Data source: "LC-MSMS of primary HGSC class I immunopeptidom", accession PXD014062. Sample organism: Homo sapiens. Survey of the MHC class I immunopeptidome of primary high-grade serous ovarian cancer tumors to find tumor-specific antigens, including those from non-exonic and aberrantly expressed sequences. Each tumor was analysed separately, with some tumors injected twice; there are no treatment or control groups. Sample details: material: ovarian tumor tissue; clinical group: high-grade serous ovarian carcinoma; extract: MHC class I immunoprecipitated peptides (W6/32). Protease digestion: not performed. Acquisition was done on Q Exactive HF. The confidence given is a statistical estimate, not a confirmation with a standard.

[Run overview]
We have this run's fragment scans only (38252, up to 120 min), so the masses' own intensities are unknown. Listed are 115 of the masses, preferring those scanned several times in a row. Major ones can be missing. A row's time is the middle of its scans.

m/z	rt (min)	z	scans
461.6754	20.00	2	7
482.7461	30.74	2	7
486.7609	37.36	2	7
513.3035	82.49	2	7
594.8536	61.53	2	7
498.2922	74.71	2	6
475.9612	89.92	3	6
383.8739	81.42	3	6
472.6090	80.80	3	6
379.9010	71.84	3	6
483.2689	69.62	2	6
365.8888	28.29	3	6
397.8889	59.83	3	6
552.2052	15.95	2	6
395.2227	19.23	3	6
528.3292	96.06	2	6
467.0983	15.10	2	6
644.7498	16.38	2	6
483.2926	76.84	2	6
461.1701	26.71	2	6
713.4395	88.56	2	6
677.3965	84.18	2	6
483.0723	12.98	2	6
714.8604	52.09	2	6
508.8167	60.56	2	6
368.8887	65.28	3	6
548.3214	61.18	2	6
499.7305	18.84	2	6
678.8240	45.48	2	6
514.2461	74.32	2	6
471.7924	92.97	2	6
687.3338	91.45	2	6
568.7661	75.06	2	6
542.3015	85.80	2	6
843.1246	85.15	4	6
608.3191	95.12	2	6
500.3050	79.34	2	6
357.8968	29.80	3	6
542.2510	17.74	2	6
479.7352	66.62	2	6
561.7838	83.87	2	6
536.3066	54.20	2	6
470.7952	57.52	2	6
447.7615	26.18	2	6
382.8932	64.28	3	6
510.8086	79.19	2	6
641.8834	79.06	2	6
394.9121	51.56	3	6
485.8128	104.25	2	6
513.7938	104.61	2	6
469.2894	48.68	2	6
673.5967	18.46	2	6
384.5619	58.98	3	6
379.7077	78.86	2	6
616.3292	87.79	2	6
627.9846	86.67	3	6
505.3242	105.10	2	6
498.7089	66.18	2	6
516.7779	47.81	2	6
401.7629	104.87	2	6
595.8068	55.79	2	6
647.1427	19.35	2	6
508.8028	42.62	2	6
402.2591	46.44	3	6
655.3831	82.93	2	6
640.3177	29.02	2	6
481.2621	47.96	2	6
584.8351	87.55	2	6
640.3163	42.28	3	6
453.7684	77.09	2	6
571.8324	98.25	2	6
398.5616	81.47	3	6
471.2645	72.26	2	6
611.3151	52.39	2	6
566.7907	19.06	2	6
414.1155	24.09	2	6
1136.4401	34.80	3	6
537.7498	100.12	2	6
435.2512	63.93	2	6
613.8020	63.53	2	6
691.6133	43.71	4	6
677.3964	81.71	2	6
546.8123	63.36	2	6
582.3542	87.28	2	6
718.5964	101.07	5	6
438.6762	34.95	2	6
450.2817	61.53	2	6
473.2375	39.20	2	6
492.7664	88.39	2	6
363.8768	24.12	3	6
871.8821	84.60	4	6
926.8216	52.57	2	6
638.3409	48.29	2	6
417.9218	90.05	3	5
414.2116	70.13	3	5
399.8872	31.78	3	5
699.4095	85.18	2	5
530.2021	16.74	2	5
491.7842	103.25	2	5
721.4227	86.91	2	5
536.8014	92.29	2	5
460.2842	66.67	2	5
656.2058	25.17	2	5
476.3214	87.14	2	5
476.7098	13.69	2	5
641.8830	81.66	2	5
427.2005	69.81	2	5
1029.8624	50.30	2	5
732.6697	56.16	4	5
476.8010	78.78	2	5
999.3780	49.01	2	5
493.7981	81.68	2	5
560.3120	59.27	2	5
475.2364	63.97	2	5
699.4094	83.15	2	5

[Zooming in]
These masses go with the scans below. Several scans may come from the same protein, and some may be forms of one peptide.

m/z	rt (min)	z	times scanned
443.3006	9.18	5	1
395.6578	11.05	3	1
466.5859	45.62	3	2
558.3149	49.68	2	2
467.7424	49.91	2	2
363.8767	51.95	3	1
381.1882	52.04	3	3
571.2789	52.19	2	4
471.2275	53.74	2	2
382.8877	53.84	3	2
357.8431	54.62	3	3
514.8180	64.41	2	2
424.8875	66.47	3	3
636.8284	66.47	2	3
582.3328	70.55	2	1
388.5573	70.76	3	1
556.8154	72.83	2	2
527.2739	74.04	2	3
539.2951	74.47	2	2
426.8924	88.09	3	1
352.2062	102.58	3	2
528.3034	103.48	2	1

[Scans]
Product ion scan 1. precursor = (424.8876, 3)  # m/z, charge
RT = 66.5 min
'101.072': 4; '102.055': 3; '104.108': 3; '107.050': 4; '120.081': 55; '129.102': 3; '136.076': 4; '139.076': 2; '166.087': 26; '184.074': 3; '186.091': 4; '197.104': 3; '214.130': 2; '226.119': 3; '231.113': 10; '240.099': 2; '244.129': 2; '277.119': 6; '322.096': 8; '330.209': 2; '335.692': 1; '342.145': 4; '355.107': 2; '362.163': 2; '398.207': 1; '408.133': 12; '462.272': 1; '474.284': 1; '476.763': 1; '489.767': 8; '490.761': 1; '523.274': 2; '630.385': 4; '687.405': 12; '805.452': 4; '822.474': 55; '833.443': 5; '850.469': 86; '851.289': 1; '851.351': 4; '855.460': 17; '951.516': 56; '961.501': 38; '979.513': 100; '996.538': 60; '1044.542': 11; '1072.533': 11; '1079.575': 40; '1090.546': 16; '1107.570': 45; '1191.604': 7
Match: GRFLRGYEQF - 99%
Interpreted peaks:
  166.087 y1
  214.130 b2
  474.284 b4
  630.385 b5
  687.405 b6
  850.469 b7
  979.513 b8
  1107.570 b9
  277.119 y2-NH3
  197.104 b2-NH3
  335.692 b6-NH3^2
  833.443 b7-NH3
  961.501 b8-H2O
  1090.546 b9-NH3
  822.474 a7
  951.516 a8
  1079.575 a9
  101.072 imm Q
  102.055 imm E
  120.081 imm F
  136.076 imm Y

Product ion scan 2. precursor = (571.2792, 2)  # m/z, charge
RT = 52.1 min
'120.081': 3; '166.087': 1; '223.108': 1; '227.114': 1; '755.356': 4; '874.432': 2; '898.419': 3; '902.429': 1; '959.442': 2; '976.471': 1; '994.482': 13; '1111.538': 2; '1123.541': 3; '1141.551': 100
Match: SRSGRGGNFGF - 90%
Interpreted peaks:
  166.087 y1
  223.108 y2
  898.419 y9
  976.471 b10
  227.114 b2-NH3
  755.356 b8-NH3
  902.429 b9-NH3
  959.442 b10-NH3
  1141.551 parent
  120.081 imm F

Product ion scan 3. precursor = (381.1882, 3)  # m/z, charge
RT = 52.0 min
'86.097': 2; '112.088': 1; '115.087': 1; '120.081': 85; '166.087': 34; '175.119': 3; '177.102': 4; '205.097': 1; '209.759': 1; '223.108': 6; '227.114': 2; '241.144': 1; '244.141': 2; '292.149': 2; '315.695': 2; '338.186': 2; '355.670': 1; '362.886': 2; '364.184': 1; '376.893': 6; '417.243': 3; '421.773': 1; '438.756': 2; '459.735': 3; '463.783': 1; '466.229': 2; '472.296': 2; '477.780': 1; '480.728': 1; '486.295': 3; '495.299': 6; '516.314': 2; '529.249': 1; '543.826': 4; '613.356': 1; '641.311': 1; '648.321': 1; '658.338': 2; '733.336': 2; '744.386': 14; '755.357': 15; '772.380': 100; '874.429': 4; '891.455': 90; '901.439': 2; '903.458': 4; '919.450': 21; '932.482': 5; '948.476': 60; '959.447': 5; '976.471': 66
Same neutral mass as scan 2, in a different charge state and at about the same time. Recurring here: scan 2's b10, y1 and y2.
Match: SRSGRGGNFGF - 99%
Interpreted peaks:
  166.087 y1
  223.108 y2
  244.141 b2
  658.338 b7
  772.380 b8
  919.450 b9
  976.471 b10
  205.097 y2-H2O
  227.114 b2-NH3
  641.311 b7-NH3
  755.357 b8-NH3
  901.439 b9-H2O
  959.447 b10-NH3
  744.386 a8
  891.455 a9
  948.476 a10
  112.088 imm R-NH3
  120.081 imm F

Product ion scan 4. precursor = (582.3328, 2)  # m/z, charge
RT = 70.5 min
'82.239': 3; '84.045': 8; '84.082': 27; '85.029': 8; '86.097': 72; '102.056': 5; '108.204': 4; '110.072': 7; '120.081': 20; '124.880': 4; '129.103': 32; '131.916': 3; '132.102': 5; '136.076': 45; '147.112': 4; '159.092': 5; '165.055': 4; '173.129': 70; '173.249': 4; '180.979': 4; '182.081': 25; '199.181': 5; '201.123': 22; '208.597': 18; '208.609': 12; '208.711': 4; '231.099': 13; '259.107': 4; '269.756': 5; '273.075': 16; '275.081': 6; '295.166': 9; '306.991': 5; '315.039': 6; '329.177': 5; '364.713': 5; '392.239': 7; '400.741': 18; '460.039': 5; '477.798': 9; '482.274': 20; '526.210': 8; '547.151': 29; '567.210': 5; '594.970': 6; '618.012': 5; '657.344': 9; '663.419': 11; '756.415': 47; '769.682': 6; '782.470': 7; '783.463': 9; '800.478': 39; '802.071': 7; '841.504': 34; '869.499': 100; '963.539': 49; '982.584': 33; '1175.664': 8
Match: SLYHRVLLY - 99%
Interpreted peaks:
  182.081 y1
  295.166 y2
  663.419 y5
  800.478 y6
  400.741 y6^2
  963.539 y7
  482.274 y7^2
  201.123 b2
  657.344 b5
  329.177 b5^2
  756.415 b6
  869.499 b7
  982.584 b8
  173.129 a2
  841.504 a7
  86.097 imm L/I
  110.072 imm H
  136.076 imm Y

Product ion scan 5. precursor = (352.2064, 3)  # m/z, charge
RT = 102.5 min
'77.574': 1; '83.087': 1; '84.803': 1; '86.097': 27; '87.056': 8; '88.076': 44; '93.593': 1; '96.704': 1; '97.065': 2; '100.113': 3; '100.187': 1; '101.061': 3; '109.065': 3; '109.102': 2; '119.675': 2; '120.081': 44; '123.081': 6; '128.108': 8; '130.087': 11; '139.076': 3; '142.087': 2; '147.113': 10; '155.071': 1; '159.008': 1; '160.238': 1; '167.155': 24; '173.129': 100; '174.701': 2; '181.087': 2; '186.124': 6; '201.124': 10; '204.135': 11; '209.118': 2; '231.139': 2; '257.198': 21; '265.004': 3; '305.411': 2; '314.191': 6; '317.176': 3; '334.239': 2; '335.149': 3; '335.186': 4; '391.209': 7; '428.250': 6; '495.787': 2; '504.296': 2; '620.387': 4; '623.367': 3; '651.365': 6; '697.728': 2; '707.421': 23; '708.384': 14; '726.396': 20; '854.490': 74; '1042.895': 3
Match: SLFSRLFGK - 99%
Interpreted peaks:
  147.113 y1
  204.135 y2
  620.387 y5
  707.421 y6
  854.490 y7
  201.124 b2
  130.087 y1-NH3
  186.124 y2-H2O
  173.129 a2
  391.209 int FSR
  504.296 int LFSR
  86.097 imm L/I
  120.081 imm F

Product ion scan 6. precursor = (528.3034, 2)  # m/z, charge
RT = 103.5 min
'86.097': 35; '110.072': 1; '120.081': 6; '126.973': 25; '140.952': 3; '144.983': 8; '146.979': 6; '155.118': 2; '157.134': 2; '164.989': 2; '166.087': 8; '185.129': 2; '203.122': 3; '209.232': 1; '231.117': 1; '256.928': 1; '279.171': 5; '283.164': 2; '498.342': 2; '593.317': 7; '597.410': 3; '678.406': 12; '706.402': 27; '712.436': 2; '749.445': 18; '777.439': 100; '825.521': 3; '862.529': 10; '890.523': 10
Match: HREGLLAIF - 99%
Interpreted peaks:
  166.087 y1
  279.171 y2
  593.317 b5
  706.402 b6
  777.439 b7
  890.523 b8
  678.406 a6
  749.445 a7
  862.529 a8
  157.134 int LA-CO
  185.129 int LA
  86.097 imm L/I
  110.072 imm H
  120.081 imm F
Another precursor seems to contribute: VMLDVPIRL, charge 2, m/z 528.32; its peaks: b2 231.117, y4 498.342, y5 597.410, y6 712.436, y7 825.521

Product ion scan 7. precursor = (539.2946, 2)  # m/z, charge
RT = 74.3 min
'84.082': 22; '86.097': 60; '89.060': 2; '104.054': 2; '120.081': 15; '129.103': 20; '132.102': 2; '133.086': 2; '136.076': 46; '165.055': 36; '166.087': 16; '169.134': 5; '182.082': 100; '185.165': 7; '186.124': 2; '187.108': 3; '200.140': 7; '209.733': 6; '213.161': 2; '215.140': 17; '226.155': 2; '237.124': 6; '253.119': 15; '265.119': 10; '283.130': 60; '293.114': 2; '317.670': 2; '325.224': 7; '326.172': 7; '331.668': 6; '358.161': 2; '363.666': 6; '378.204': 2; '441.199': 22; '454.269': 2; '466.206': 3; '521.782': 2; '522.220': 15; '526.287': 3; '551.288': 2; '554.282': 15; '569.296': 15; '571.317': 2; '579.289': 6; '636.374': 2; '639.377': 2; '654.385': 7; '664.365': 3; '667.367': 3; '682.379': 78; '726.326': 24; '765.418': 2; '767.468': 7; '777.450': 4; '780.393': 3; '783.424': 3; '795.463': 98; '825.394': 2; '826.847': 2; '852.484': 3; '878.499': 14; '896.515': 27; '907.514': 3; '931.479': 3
Match: KPVEDILTY - 99%
Interpreted peaks:
  182.082 y1
  283.130 y2
  226.155 b2
  325.224 b3
  454.269 b4
  569.296 b5
  682.379 b6
  795.463 b7
  896.515 b8
  265.119 y2-H2O
  378.204 y3-H2O
  931.479 y8-H2O
  551.288 b5-H2O
  664.365 b6-H2O
  777.450 b7-H2O
  878.499 b8-H2O
  654.385 a6
  767.468 a7
  215.140 int LT
  326.172 int PVE
  358.161 int EDI
  441.199 int PVED
  554.282 int PVEDI
  667.367 int PVEDIL
  84.082 imm K-NH3
  86.097 imm L/I
  136.076 imm Y

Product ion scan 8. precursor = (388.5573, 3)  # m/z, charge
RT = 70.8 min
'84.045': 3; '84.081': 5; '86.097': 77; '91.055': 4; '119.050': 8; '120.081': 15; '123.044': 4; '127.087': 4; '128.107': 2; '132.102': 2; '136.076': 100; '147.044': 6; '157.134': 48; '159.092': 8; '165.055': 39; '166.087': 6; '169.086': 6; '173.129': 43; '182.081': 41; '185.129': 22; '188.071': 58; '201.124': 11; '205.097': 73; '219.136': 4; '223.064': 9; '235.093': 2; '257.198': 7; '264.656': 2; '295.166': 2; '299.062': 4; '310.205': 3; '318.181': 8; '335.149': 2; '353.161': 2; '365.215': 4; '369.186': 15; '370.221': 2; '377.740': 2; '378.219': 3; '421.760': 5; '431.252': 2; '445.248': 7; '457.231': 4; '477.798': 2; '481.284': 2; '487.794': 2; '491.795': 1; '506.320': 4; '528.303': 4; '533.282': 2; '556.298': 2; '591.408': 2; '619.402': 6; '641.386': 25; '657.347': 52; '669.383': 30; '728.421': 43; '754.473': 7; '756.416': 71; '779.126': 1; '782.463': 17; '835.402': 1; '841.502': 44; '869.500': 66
Same neutral mass as scan 4, in a different charge state and at about the same time. The peaks in common include scan 4's b2, b5, b6, b7, y1 and y2.
Match: SLYHRVLLY - 99%
Interpreted peaks:
  182.081 y1
  295.166 y2
  201.124 b2
  657.347 b5
  756.416 b6
  869.500 b7
  491.795 b8^2
  173.129 a2
  728.421 a6
  841.502 a7
  457.231 int YHR
  506.320 int HRVL
  556.298 int YHRV
  86.097 imm L/I
  136.076 imm Y

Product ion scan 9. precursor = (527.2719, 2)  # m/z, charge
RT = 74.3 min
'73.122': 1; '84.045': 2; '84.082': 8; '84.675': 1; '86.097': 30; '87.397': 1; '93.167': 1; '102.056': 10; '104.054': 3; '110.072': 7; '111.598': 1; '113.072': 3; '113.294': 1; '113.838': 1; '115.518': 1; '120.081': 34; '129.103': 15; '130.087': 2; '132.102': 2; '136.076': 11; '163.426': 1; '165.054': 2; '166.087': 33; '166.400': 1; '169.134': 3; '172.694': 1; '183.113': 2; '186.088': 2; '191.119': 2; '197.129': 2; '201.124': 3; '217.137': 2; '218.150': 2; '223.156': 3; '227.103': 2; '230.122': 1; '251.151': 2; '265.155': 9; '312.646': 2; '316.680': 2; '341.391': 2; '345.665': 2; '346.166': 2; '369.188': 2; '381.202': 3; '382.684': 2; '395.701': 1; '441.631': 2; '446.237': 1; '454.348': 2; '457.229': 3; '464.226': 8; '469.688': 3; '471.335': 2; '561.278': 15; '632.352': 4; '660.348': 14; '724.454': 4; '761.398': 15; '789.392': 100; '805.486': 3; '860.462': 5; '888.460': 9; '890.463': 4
Match: GRSYPVEVF - 99%
Interpreted peaks:
  166.087 y1
  265.155 y2
  464.226 b4
  561.278 b5
  660.348 b6
  789.392 b7
  888.460 b8
  632.352 a6
  761.398 a7
  860.462 a8
  169.134 int PV-CO
  197.129 int PV
  84.045 imm E-H2O
  102.056 imm E
  120.081 imm F
  136.076 imm Y

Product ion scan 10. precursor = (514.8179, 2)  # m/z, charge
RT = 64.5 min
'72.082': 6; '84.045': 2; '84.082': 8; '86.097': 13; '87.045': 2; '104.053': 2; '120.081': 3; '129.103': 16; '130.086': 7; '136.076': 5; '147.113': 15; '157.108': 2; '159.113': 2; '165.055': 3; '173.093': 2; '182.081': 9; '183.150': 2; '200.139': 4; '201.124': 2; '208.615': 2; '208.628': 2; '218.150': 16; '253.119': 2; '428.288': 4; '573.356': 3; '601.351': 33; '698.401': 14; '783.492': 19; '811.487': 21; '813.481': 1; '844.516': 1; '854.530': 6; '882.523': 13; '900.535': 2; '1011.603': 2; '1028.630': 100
Match: RLMSLPIAK - 99%
Interpreted peaks:
  147.113 y1
  218.150 y2
  428.288 y4
  601.351 b5
  698.401 b6
  811.487 b7
  882.523 b8
  129.103 y1-H2O
  130.086 y1-NH3
  200.139 y2-H2O
  201.124 y2-NH3
  573.356 a5
  783.492 a7
  854.530 a8
  1028.630 parent
  84.082 imm K-NH3
  86.097 imm L/I
  104.053 imm M

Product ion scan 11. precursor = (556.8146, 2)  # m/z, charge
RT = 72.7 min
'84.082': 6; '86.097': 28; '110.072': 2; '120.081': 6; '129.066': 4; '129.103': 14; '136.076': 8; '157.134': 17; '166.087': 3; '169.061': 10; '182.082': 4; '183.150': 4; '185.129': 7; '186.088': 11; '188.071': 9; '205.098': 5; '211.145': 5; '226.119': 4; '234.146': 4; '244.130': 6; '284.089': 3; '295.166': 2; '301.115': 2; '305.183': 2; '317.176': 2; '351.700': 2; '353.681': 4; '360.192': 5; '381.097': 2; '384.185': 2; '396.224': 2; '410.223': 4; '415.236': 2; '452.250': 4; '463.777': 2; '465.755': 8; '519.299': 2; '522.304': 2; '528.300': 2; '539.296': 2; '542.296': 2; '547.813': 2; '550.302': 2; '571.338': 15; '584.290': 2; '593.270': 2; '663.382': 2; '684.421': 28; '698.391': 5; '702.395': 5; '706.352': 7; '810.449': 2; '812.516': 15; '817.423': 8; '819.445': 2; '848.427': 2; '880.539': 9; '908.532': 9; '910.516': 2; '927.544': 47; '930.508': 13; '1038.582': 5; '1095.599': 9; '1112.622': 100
Match: GQDKIRPLW - 99%
Interpreted peaks:
  205.098 y1
  415.236 y3
  571.338 y4
  684.421 y5
  812.516 y6
  927.544 y7
  528.300 y8^2
  186.088 b2
  301.115 b3
  542.296 b5
  698.391 b6
  908.532 b8
  910.516 y7-NH3
  1038.582 y8-NH3
  519.299 y8-H2O^2
  169.061 b2-NH3
  284.089 b3-NH3
  880.539 a8
  547.813 parent-H2O^2
  1112.622 parent
  84.082 imm K-NH3
  86.097 imm L/I

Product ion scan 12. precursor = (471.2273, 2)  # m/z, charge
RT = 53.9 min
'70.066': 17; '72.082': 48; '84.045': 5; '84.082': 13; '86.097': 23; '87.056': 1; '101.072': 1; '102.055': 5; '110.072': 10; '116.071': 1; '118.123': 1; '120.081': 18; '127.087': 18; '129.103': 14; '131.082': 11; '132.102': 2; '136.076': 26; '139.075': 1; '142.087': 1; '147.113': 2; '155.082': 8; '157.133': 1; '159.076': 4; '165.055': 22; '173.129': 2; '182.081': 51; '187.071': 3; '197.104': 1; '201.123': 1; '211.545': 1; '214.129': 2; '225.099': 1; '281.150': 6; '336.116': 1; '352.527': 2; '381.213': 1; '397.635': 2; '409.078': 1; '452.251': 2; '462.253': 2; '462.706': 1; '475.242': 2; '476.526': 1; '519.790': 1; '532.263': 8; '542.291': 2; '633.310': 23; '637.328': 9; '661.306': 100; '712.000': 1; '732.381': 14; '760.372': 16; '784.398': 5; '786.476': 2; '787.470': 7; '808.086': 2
Match: GRGGFGEVY - 99%
Interpreted peaks:
  182.081 y1
  281.150 y2
  214.129 b2
  475.242 b5
  532.263 b6
  661.306 b7
  760.372 b8
  197.104 b2-NH3
  633.310 a7
  732.381 a8
  159.076 int GE-CO
  187.071 int GE
  72.082 imm V
  84.045 imm E-H2O
  102.055 imm E
  120.081 imm F
  136.076 imm Y

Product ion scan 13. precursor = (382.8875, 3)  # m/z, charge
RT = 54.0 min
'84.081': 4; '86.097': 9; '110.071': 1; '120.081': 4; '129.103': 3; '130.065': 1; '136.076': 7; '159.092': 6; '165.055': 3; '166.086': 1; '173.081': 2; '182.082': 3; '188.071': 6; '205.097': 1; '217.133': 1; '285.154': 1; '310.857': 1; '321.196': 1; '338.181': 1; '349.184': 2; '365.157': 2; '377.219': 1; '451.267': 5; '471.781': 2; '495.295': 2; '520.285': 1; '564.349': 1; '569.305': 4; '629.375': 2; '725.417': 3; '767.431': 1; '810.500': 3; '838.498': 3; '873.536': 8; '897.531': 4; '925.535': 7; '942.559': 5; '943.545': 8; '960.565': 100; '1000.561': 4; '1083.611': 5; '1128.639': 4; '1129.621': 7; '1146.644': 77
Match: SRSRVRLSW - 60%; else something unlisted - 40%
Interpreted peaks:
  205.097 y1
  942.559 b8
  471.781 b8^2
  569.305 b5-NH3
  725.417 b6-NH3
  838.498 b7-NH3
  925.535 b8-NH3
  377.219 parent-NH3^3
  1146.644 parent
  86.097 imm L/I
  159.092 imm W

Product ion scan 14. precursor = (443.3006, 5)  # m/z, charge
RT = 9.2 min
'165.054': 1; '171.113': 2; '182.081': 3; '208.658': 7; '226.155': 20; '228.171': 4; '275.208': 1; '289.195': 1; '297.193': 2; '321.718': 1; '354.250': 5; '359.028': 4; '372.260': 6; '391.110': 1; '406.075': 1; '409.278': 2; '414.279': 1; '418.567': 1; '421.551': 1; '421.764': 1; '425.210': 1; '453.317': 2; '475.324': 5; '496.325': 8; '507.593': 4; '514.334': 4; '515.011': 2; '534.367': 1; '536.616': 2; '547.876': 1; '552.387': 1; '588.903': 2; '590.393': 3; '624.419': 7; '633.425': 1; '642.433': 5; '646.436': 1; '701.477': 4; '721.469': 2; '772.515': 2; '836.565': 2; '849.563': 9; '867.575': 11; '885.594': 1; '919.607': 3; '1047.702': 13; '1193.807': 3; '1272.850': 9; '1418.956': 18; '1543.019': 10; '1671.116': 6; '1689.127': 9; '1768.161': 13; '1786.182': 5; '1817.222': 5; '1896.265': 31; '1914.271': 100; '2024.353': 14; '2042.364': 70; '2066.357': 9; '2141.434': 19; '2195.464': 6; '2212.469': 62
Match: AVKPKAAKPKVVKPKKAAPKK - 99%
Interpreted peaks:
  275.208 y2
  372.260 y3
  514.334 y5
  642.433 y6
  321.718 y6^2
  867.575 y8
  547.876 y10^2
  1193.807 y11
  1418.956 y13
  1689.127 y16
  1817.222 y17
  1914.271 y18
  2042.364 y19
  409.278 y19^5
  2141.434 y20
  171.113 b2
  885.594 b17^2
  2066.357 b20
  354.250 y3-H2O
  289.195 b6-H2O^2
  2212.469 parent
  226.155 int KP
  228.171 int VK
  297.193 int PKA
  453.317 int VKPK
  496.325 int PKAAK
  552.387 int PKVVK

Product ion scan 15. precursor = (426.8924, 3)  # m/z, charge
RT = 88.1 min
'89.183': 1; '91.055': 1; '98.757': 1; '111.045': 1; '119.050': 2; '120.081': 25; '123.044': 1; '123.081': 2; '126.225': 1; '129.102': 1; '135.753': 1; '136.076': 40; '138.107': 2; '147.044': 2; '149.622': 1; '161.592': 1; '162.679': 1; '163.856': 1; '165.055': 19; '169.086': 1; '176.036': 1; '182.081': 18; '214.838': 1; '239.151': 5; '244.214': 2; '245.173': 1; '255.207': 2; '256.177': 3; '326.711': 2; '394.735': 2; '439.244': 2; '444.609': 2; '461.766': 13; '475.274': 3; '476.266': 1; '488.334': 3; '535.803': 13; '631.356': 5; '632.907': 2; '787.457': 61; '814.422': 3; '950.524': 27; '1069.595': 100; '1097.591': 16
Match: VRFLDRYFY - 99%
Interpreted peaks:
  182.081 y1
  256.177 b2
  631.356 b5
  787.457 b6
  950.524 b7
  1097.591 b8
  239.151 b2-NH3
  120.081 b2-NH3^2
  1069.595 a8
  136.076 imm Y

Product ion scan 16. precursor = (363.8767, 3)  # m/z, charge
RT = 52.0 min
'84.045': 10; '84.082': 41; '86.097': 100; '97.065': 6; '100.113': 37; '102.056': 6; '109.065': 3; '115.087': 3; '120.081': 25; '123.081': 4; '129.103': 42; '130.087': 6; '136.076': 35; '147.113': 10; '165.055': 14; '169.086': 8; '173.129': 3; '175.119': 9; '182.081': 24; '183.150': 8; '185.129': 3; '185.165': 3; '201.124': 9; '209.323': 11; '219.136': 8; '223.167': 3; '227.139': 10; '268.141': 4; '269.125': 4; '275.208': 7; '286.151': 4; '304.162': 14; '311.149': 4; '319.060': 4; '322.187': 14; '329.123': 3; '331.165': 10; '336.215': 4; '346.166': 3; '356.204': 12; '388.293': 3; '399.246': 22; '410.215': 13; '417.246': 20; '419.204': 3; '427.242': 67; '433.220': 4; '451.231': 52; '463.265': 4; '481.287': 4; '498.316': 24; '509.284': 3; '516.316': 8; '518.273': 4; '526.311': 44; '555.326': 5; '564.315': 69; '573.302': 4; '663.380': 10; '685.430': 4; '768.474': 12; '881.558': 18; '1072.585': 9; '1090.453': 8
Match: QRAAVIERF - 99%
Interpreted peaks:
  322.187 y2
  451.231 y3
  564.315 y4
  663.380 y5
  481.287 y8^2
  356.204 b3
  427.242 b4
  526.311 b5
  433.220 y3-H2O
  268.141 b2-NH3
  410.215 b4-NH3
  509.284 b5-NH3
  399.246 a4
  498.316 a5
  286.151 int ER
  84.045 imm E-H2O
  86.097 imm L/I
  102.056 imm E
  120.081 imm F

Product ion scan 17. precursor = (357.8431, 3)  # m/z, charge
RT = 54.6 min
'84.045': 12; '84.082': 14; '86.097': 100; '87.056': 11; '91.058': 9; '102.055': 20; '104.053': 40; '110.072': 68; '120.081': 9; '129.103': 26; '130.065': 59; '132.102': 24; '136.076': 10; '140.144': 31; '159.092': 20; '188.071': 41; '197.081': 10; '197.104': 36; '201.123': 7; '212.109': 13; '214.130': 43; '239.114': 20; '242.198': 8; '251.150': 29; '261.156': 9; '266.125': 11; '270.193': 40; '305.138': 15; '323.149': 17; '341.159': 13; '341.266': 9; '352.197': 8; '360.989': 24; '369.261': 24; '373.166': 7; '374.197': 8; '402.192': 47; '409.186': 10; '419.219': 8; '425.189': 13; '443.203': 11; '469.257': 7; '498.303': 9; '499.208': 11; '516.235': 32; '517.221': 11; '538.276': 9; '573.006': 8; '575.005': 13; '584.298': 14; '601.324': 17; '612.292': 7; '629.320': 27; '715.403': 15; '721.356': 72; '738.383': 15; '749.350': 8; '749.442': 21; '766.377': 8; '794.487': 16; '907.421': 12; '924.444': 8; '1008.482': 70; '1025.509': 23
Match: GRMGNLHTW - 99%
Interpreted peaks:
  443.203 y3
  214.130 b2
  402.192 b4
  516.235 b5
  629.320 b6
  766.377 b7
  425.189 y3-H2O
  538.276 y4-H2O
  197.104 b2-NH3
  499.208 b5-NH3
  612.292 b6-NH3
  749.350 b7-NH3
  374.197 a4
  601.324 a6
  738.383 a7
  352.197 int LHT
  86.097 imm L/I
  87.056 imm N
  104.053 imm M
  110.072 imm H
  159.092 imm W

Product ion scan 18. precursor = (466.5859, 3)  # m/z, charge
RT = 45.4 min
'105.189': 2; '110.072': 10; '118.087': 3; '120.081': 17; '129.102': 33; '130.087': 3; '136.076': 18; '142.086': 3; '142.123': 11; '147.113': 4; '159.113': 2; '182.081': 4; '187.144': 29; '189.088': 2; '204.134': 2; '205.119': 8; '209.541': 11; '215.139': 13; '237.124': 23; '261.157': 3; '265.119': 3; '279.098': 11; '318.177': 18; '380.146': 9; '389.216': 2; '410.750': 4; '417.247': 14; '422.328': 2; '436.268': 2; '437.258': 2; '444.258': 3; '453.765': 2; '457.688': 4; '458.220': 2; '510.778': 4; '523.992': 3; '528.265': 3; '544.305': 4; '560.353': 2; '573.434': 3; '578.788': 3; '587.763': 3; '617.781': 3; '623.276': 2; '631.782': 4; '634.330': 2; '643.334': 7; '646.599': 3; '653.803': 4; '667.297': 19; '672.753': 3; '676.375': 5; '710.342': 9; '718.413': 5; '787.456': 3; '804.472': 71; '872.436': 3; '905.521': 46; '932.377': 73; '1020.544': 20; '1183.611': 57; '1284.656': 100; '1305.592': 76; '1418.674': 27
Match: ITYDTPFKREK - 99%
Interpreted peaks:
  147.113 y1
  560.353 y4
  804.472 y6
  905.521 y7
  1020.544 y8
  510.778 y8^2
  1183.611 y9
  1284.656 y10
  215.139 b2
  129.102 y1-H2O
  130.087 y1-NH3
  444.258 y7-H2O^2
  187.144 a2
  237.124 int TY-CO
  265.119 int TY
  279.098 int YD
  380.146 int TYD
  120.081 imm F
  136.076 imm Y

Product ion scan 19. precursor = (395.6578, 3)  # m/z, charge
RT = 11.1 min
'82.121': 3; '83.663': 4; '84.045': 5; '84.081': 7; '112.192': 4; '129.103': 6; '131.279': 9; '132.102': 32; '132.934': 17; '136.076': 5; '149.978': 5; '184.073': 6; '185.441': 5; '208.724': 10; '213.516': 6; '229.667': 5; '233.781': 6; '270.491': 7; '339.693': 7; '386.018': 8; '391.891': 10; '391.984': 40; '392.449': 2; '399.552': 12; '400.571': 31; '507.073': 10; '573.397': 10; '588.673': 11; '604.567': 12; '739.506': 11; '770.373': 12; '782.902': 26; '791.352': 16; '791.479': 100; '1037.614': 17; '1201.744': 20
Match: unknown

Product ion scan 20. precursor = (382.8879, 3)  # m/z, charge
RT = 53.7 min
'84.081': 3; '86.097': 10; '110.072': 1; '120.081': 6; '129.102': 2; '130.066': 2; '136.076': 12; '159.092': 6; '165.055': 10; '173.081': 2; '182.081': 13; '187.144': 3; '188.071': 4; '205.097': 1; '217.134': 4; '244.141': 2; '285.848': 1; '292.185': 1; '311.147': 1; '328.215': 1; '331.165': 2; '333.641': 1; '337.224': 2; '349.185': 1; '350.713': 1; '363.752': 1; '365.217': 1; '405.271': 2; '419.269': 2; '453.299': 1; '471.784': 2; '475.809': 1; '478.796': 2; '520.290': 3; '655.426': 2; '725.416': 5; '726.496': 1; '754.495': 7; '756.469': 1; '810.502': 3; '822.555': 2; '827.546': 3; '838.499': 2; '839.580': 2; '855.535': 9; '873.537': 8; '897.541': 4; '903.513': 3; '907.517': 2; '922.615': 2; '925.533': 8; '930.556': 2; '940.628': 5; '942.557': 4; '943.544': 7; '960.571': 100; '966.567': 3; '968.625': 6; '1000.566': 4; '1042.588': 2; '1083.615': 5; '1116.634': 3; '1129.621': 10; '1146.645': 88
Match: SRSRVRLSW - 90%
Interpreted peaks:
  205.097 y1
  903.513 y7
  244.141 b2
  855.535 b7
  942.557 b8
  471.784 b8^2
  1042.588 y8-NH3
  725.416 b6-NH3
  838.499 b7-NH3
  419.269 b7-H2O^2
  925.533 b8-NH3
  1146.645 parent
  86.097 imm L/I
  159.092 imm W

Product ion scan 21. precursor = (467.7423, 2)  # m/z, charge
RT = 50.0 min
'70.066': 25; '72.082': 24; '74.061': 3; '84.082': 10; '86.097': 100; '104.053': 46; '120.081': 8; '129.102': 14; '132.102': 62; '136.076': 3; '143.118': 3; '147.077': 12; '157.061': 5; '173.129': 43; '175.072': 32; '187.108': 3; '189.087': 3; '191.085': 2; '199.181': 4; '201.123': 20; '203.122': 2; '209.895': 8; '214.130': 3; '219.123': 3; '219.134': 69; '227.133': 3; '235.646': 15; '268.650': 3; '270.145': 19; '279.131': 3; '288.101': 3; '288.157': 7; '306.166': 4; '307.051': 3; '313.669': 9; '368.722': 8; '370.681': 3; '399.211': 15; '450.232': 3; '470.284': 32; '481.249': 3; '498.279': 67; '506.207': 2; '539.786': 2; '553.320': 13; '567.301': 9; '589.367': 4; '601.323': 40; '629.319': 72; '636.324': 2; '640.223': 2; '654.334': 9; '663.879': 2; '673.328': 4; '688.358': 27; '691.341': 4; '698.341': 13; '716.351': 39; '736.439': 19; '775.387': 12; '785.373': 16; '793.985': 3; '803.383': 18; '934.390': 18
Match: GRGQVMSSL - 99%
Interpreted peaks:
  132.102 y1
  219.134 y2
  306.166 y3
  214.130 b2
  399.211 b4
  498.279 b5
  629.319 b6
  716.351 b7
  803.383 b8
  201.123 y2-H2O
  288.157 y3-H2O
  481.249 b5-NH3
  698.341 b7-H2O
  785.373 b8-H2O
  470.284 a5
  601.323 a6
  688.358 a7
  775.387 a8
  147.077 int SS-CO
  157.061 int SS-H2O
  175.072 int SS
  72.082 imm V
  86.097 imm L/I
  104.053 imm M

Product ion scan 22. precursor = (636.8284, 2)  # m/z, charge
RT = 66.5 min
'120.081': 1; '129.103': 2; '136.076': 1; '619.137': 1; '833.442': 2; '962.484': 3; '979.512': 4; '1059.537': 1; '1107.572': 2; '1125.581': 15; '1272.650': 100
Match: GRFLRGYEQF - 90%
Interpreted peaks:
  1059.537 y8
  979.512 b8
  1107.572 b9
  833.442 b7-NH3
  962.484 b8-NH3
  1272.650 parent
  120.081 imm F
  136.076 imm Y

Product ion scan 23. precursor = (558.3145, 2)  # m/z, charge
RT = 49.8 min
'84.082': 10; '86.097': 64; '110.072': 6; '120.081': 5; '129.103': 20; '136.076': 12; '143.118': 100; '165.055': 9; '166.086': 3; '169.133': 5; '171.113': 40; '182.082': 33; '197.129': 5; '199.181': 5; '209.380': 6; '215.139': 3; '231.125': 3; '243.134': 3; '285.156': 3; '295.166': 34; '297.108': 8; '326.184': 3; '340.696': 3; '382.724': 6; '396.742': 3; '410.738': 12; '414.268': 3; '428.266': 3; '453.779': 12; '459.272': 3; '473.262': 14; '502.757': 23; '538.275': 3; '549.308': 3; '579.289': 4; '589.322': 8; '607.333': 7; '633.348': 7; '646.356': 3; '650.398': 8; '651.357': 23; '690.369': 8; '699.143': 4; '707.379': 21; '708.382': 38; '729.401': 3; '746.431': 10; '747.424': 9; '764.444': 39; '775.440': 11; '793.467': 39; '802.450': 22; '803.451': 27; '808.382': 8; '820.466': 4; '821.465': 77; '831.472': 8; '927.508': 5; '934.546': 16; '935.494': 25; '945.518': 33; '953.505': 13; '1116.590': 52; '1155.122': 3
Match: AVNGKHTLLY - 99%
Interpreted peaks:
  182.082 y1
  295.166 y2
  646.356 y5
  831.472 y7
  945.518 y8
  473.262 y8^2
  171.113 b2
  285.156 b3
  607.333 b6
  708.382 b7
  821.465 b8
  934.546 b9
  927.508 y8-H2O
  589.322 b6-H2O
  690.369 b7-H2O
  803.451 b8-H2O
  143.118 a2
  793.467 a8
  549.308 parent-H2O^2
  197.129 int TL-H2O
  215.139 int TL
  84.082 imm K-NH3
  86.097 imm L/I
  110.072 imm H
  136.076 imm Y

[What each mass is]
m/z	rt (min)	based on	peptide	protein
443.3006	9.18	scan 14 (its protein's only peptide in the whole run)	AVKPKAAKPKVVKPKKAAPKK	H1-2 (rests on one peptide)
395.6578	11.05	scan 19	unlabelled	-
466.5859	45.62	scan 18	ITYDTPFKREK	LGALS8
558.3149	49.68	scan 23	AVNGKHTLLY	LGALS8
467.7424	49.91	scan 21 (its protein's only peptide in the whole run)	GRGQVMSSL	IL32 (rests on one peptide)
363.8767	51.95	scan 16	QRAAVIERF	DDX19A (or a close relative)
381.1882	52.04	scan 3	SRSGRGGNFGF	HNRNPA2B1
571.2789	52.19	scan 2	SRSGRGGNFGF	HNRNPA2B1
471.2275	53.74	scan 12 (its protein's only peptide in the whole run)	GRGGFGEVY	GRK2 (or a close relative) (rests on one peptide)
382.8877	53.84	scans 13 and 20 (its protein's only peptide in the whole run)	SRSRVRLSW	FOXRED2 (rests on one peptide)
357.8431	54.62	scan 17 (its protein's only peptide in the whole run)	GRMGNLHTW	NAGLU (rests on one peptide)
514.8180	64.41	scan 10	RLMSLPIAK	C6orf89
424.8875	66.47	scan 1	GRFLRGYEQF	HLA-E
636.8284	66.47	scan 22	GRFLRGYEQF	HLA-E
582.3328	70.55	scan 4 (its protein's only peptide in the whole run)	SLYHRVLLY	ARFGEF3 (rests on one peptide)
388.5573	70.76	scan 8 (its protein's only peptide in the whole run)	SLYHRVLLY	ARFGEF3 (rests on one peptide)
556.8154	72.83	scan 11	GQDKIRPLW	ARF1 (or a close relative)
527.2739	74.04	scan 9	GRSYPVEVF	DHX29
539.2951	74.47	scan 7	KPVEDILTY	NEMF
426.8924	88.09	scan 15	VRFLDRYFY	HLA-DRB1
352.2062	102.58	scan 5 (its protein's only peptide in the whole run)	SLFSRLFGK	ARF4 (rests on one peptide)
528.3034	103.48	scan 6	HREGLLAIF	JUP (or a close relative)

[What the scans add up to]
- Scans 18 and 23: 2 peptides of Galectin-8 (LGALS8, O00214). These scans cover residues 91-101 and 117-126 of its 317 residues.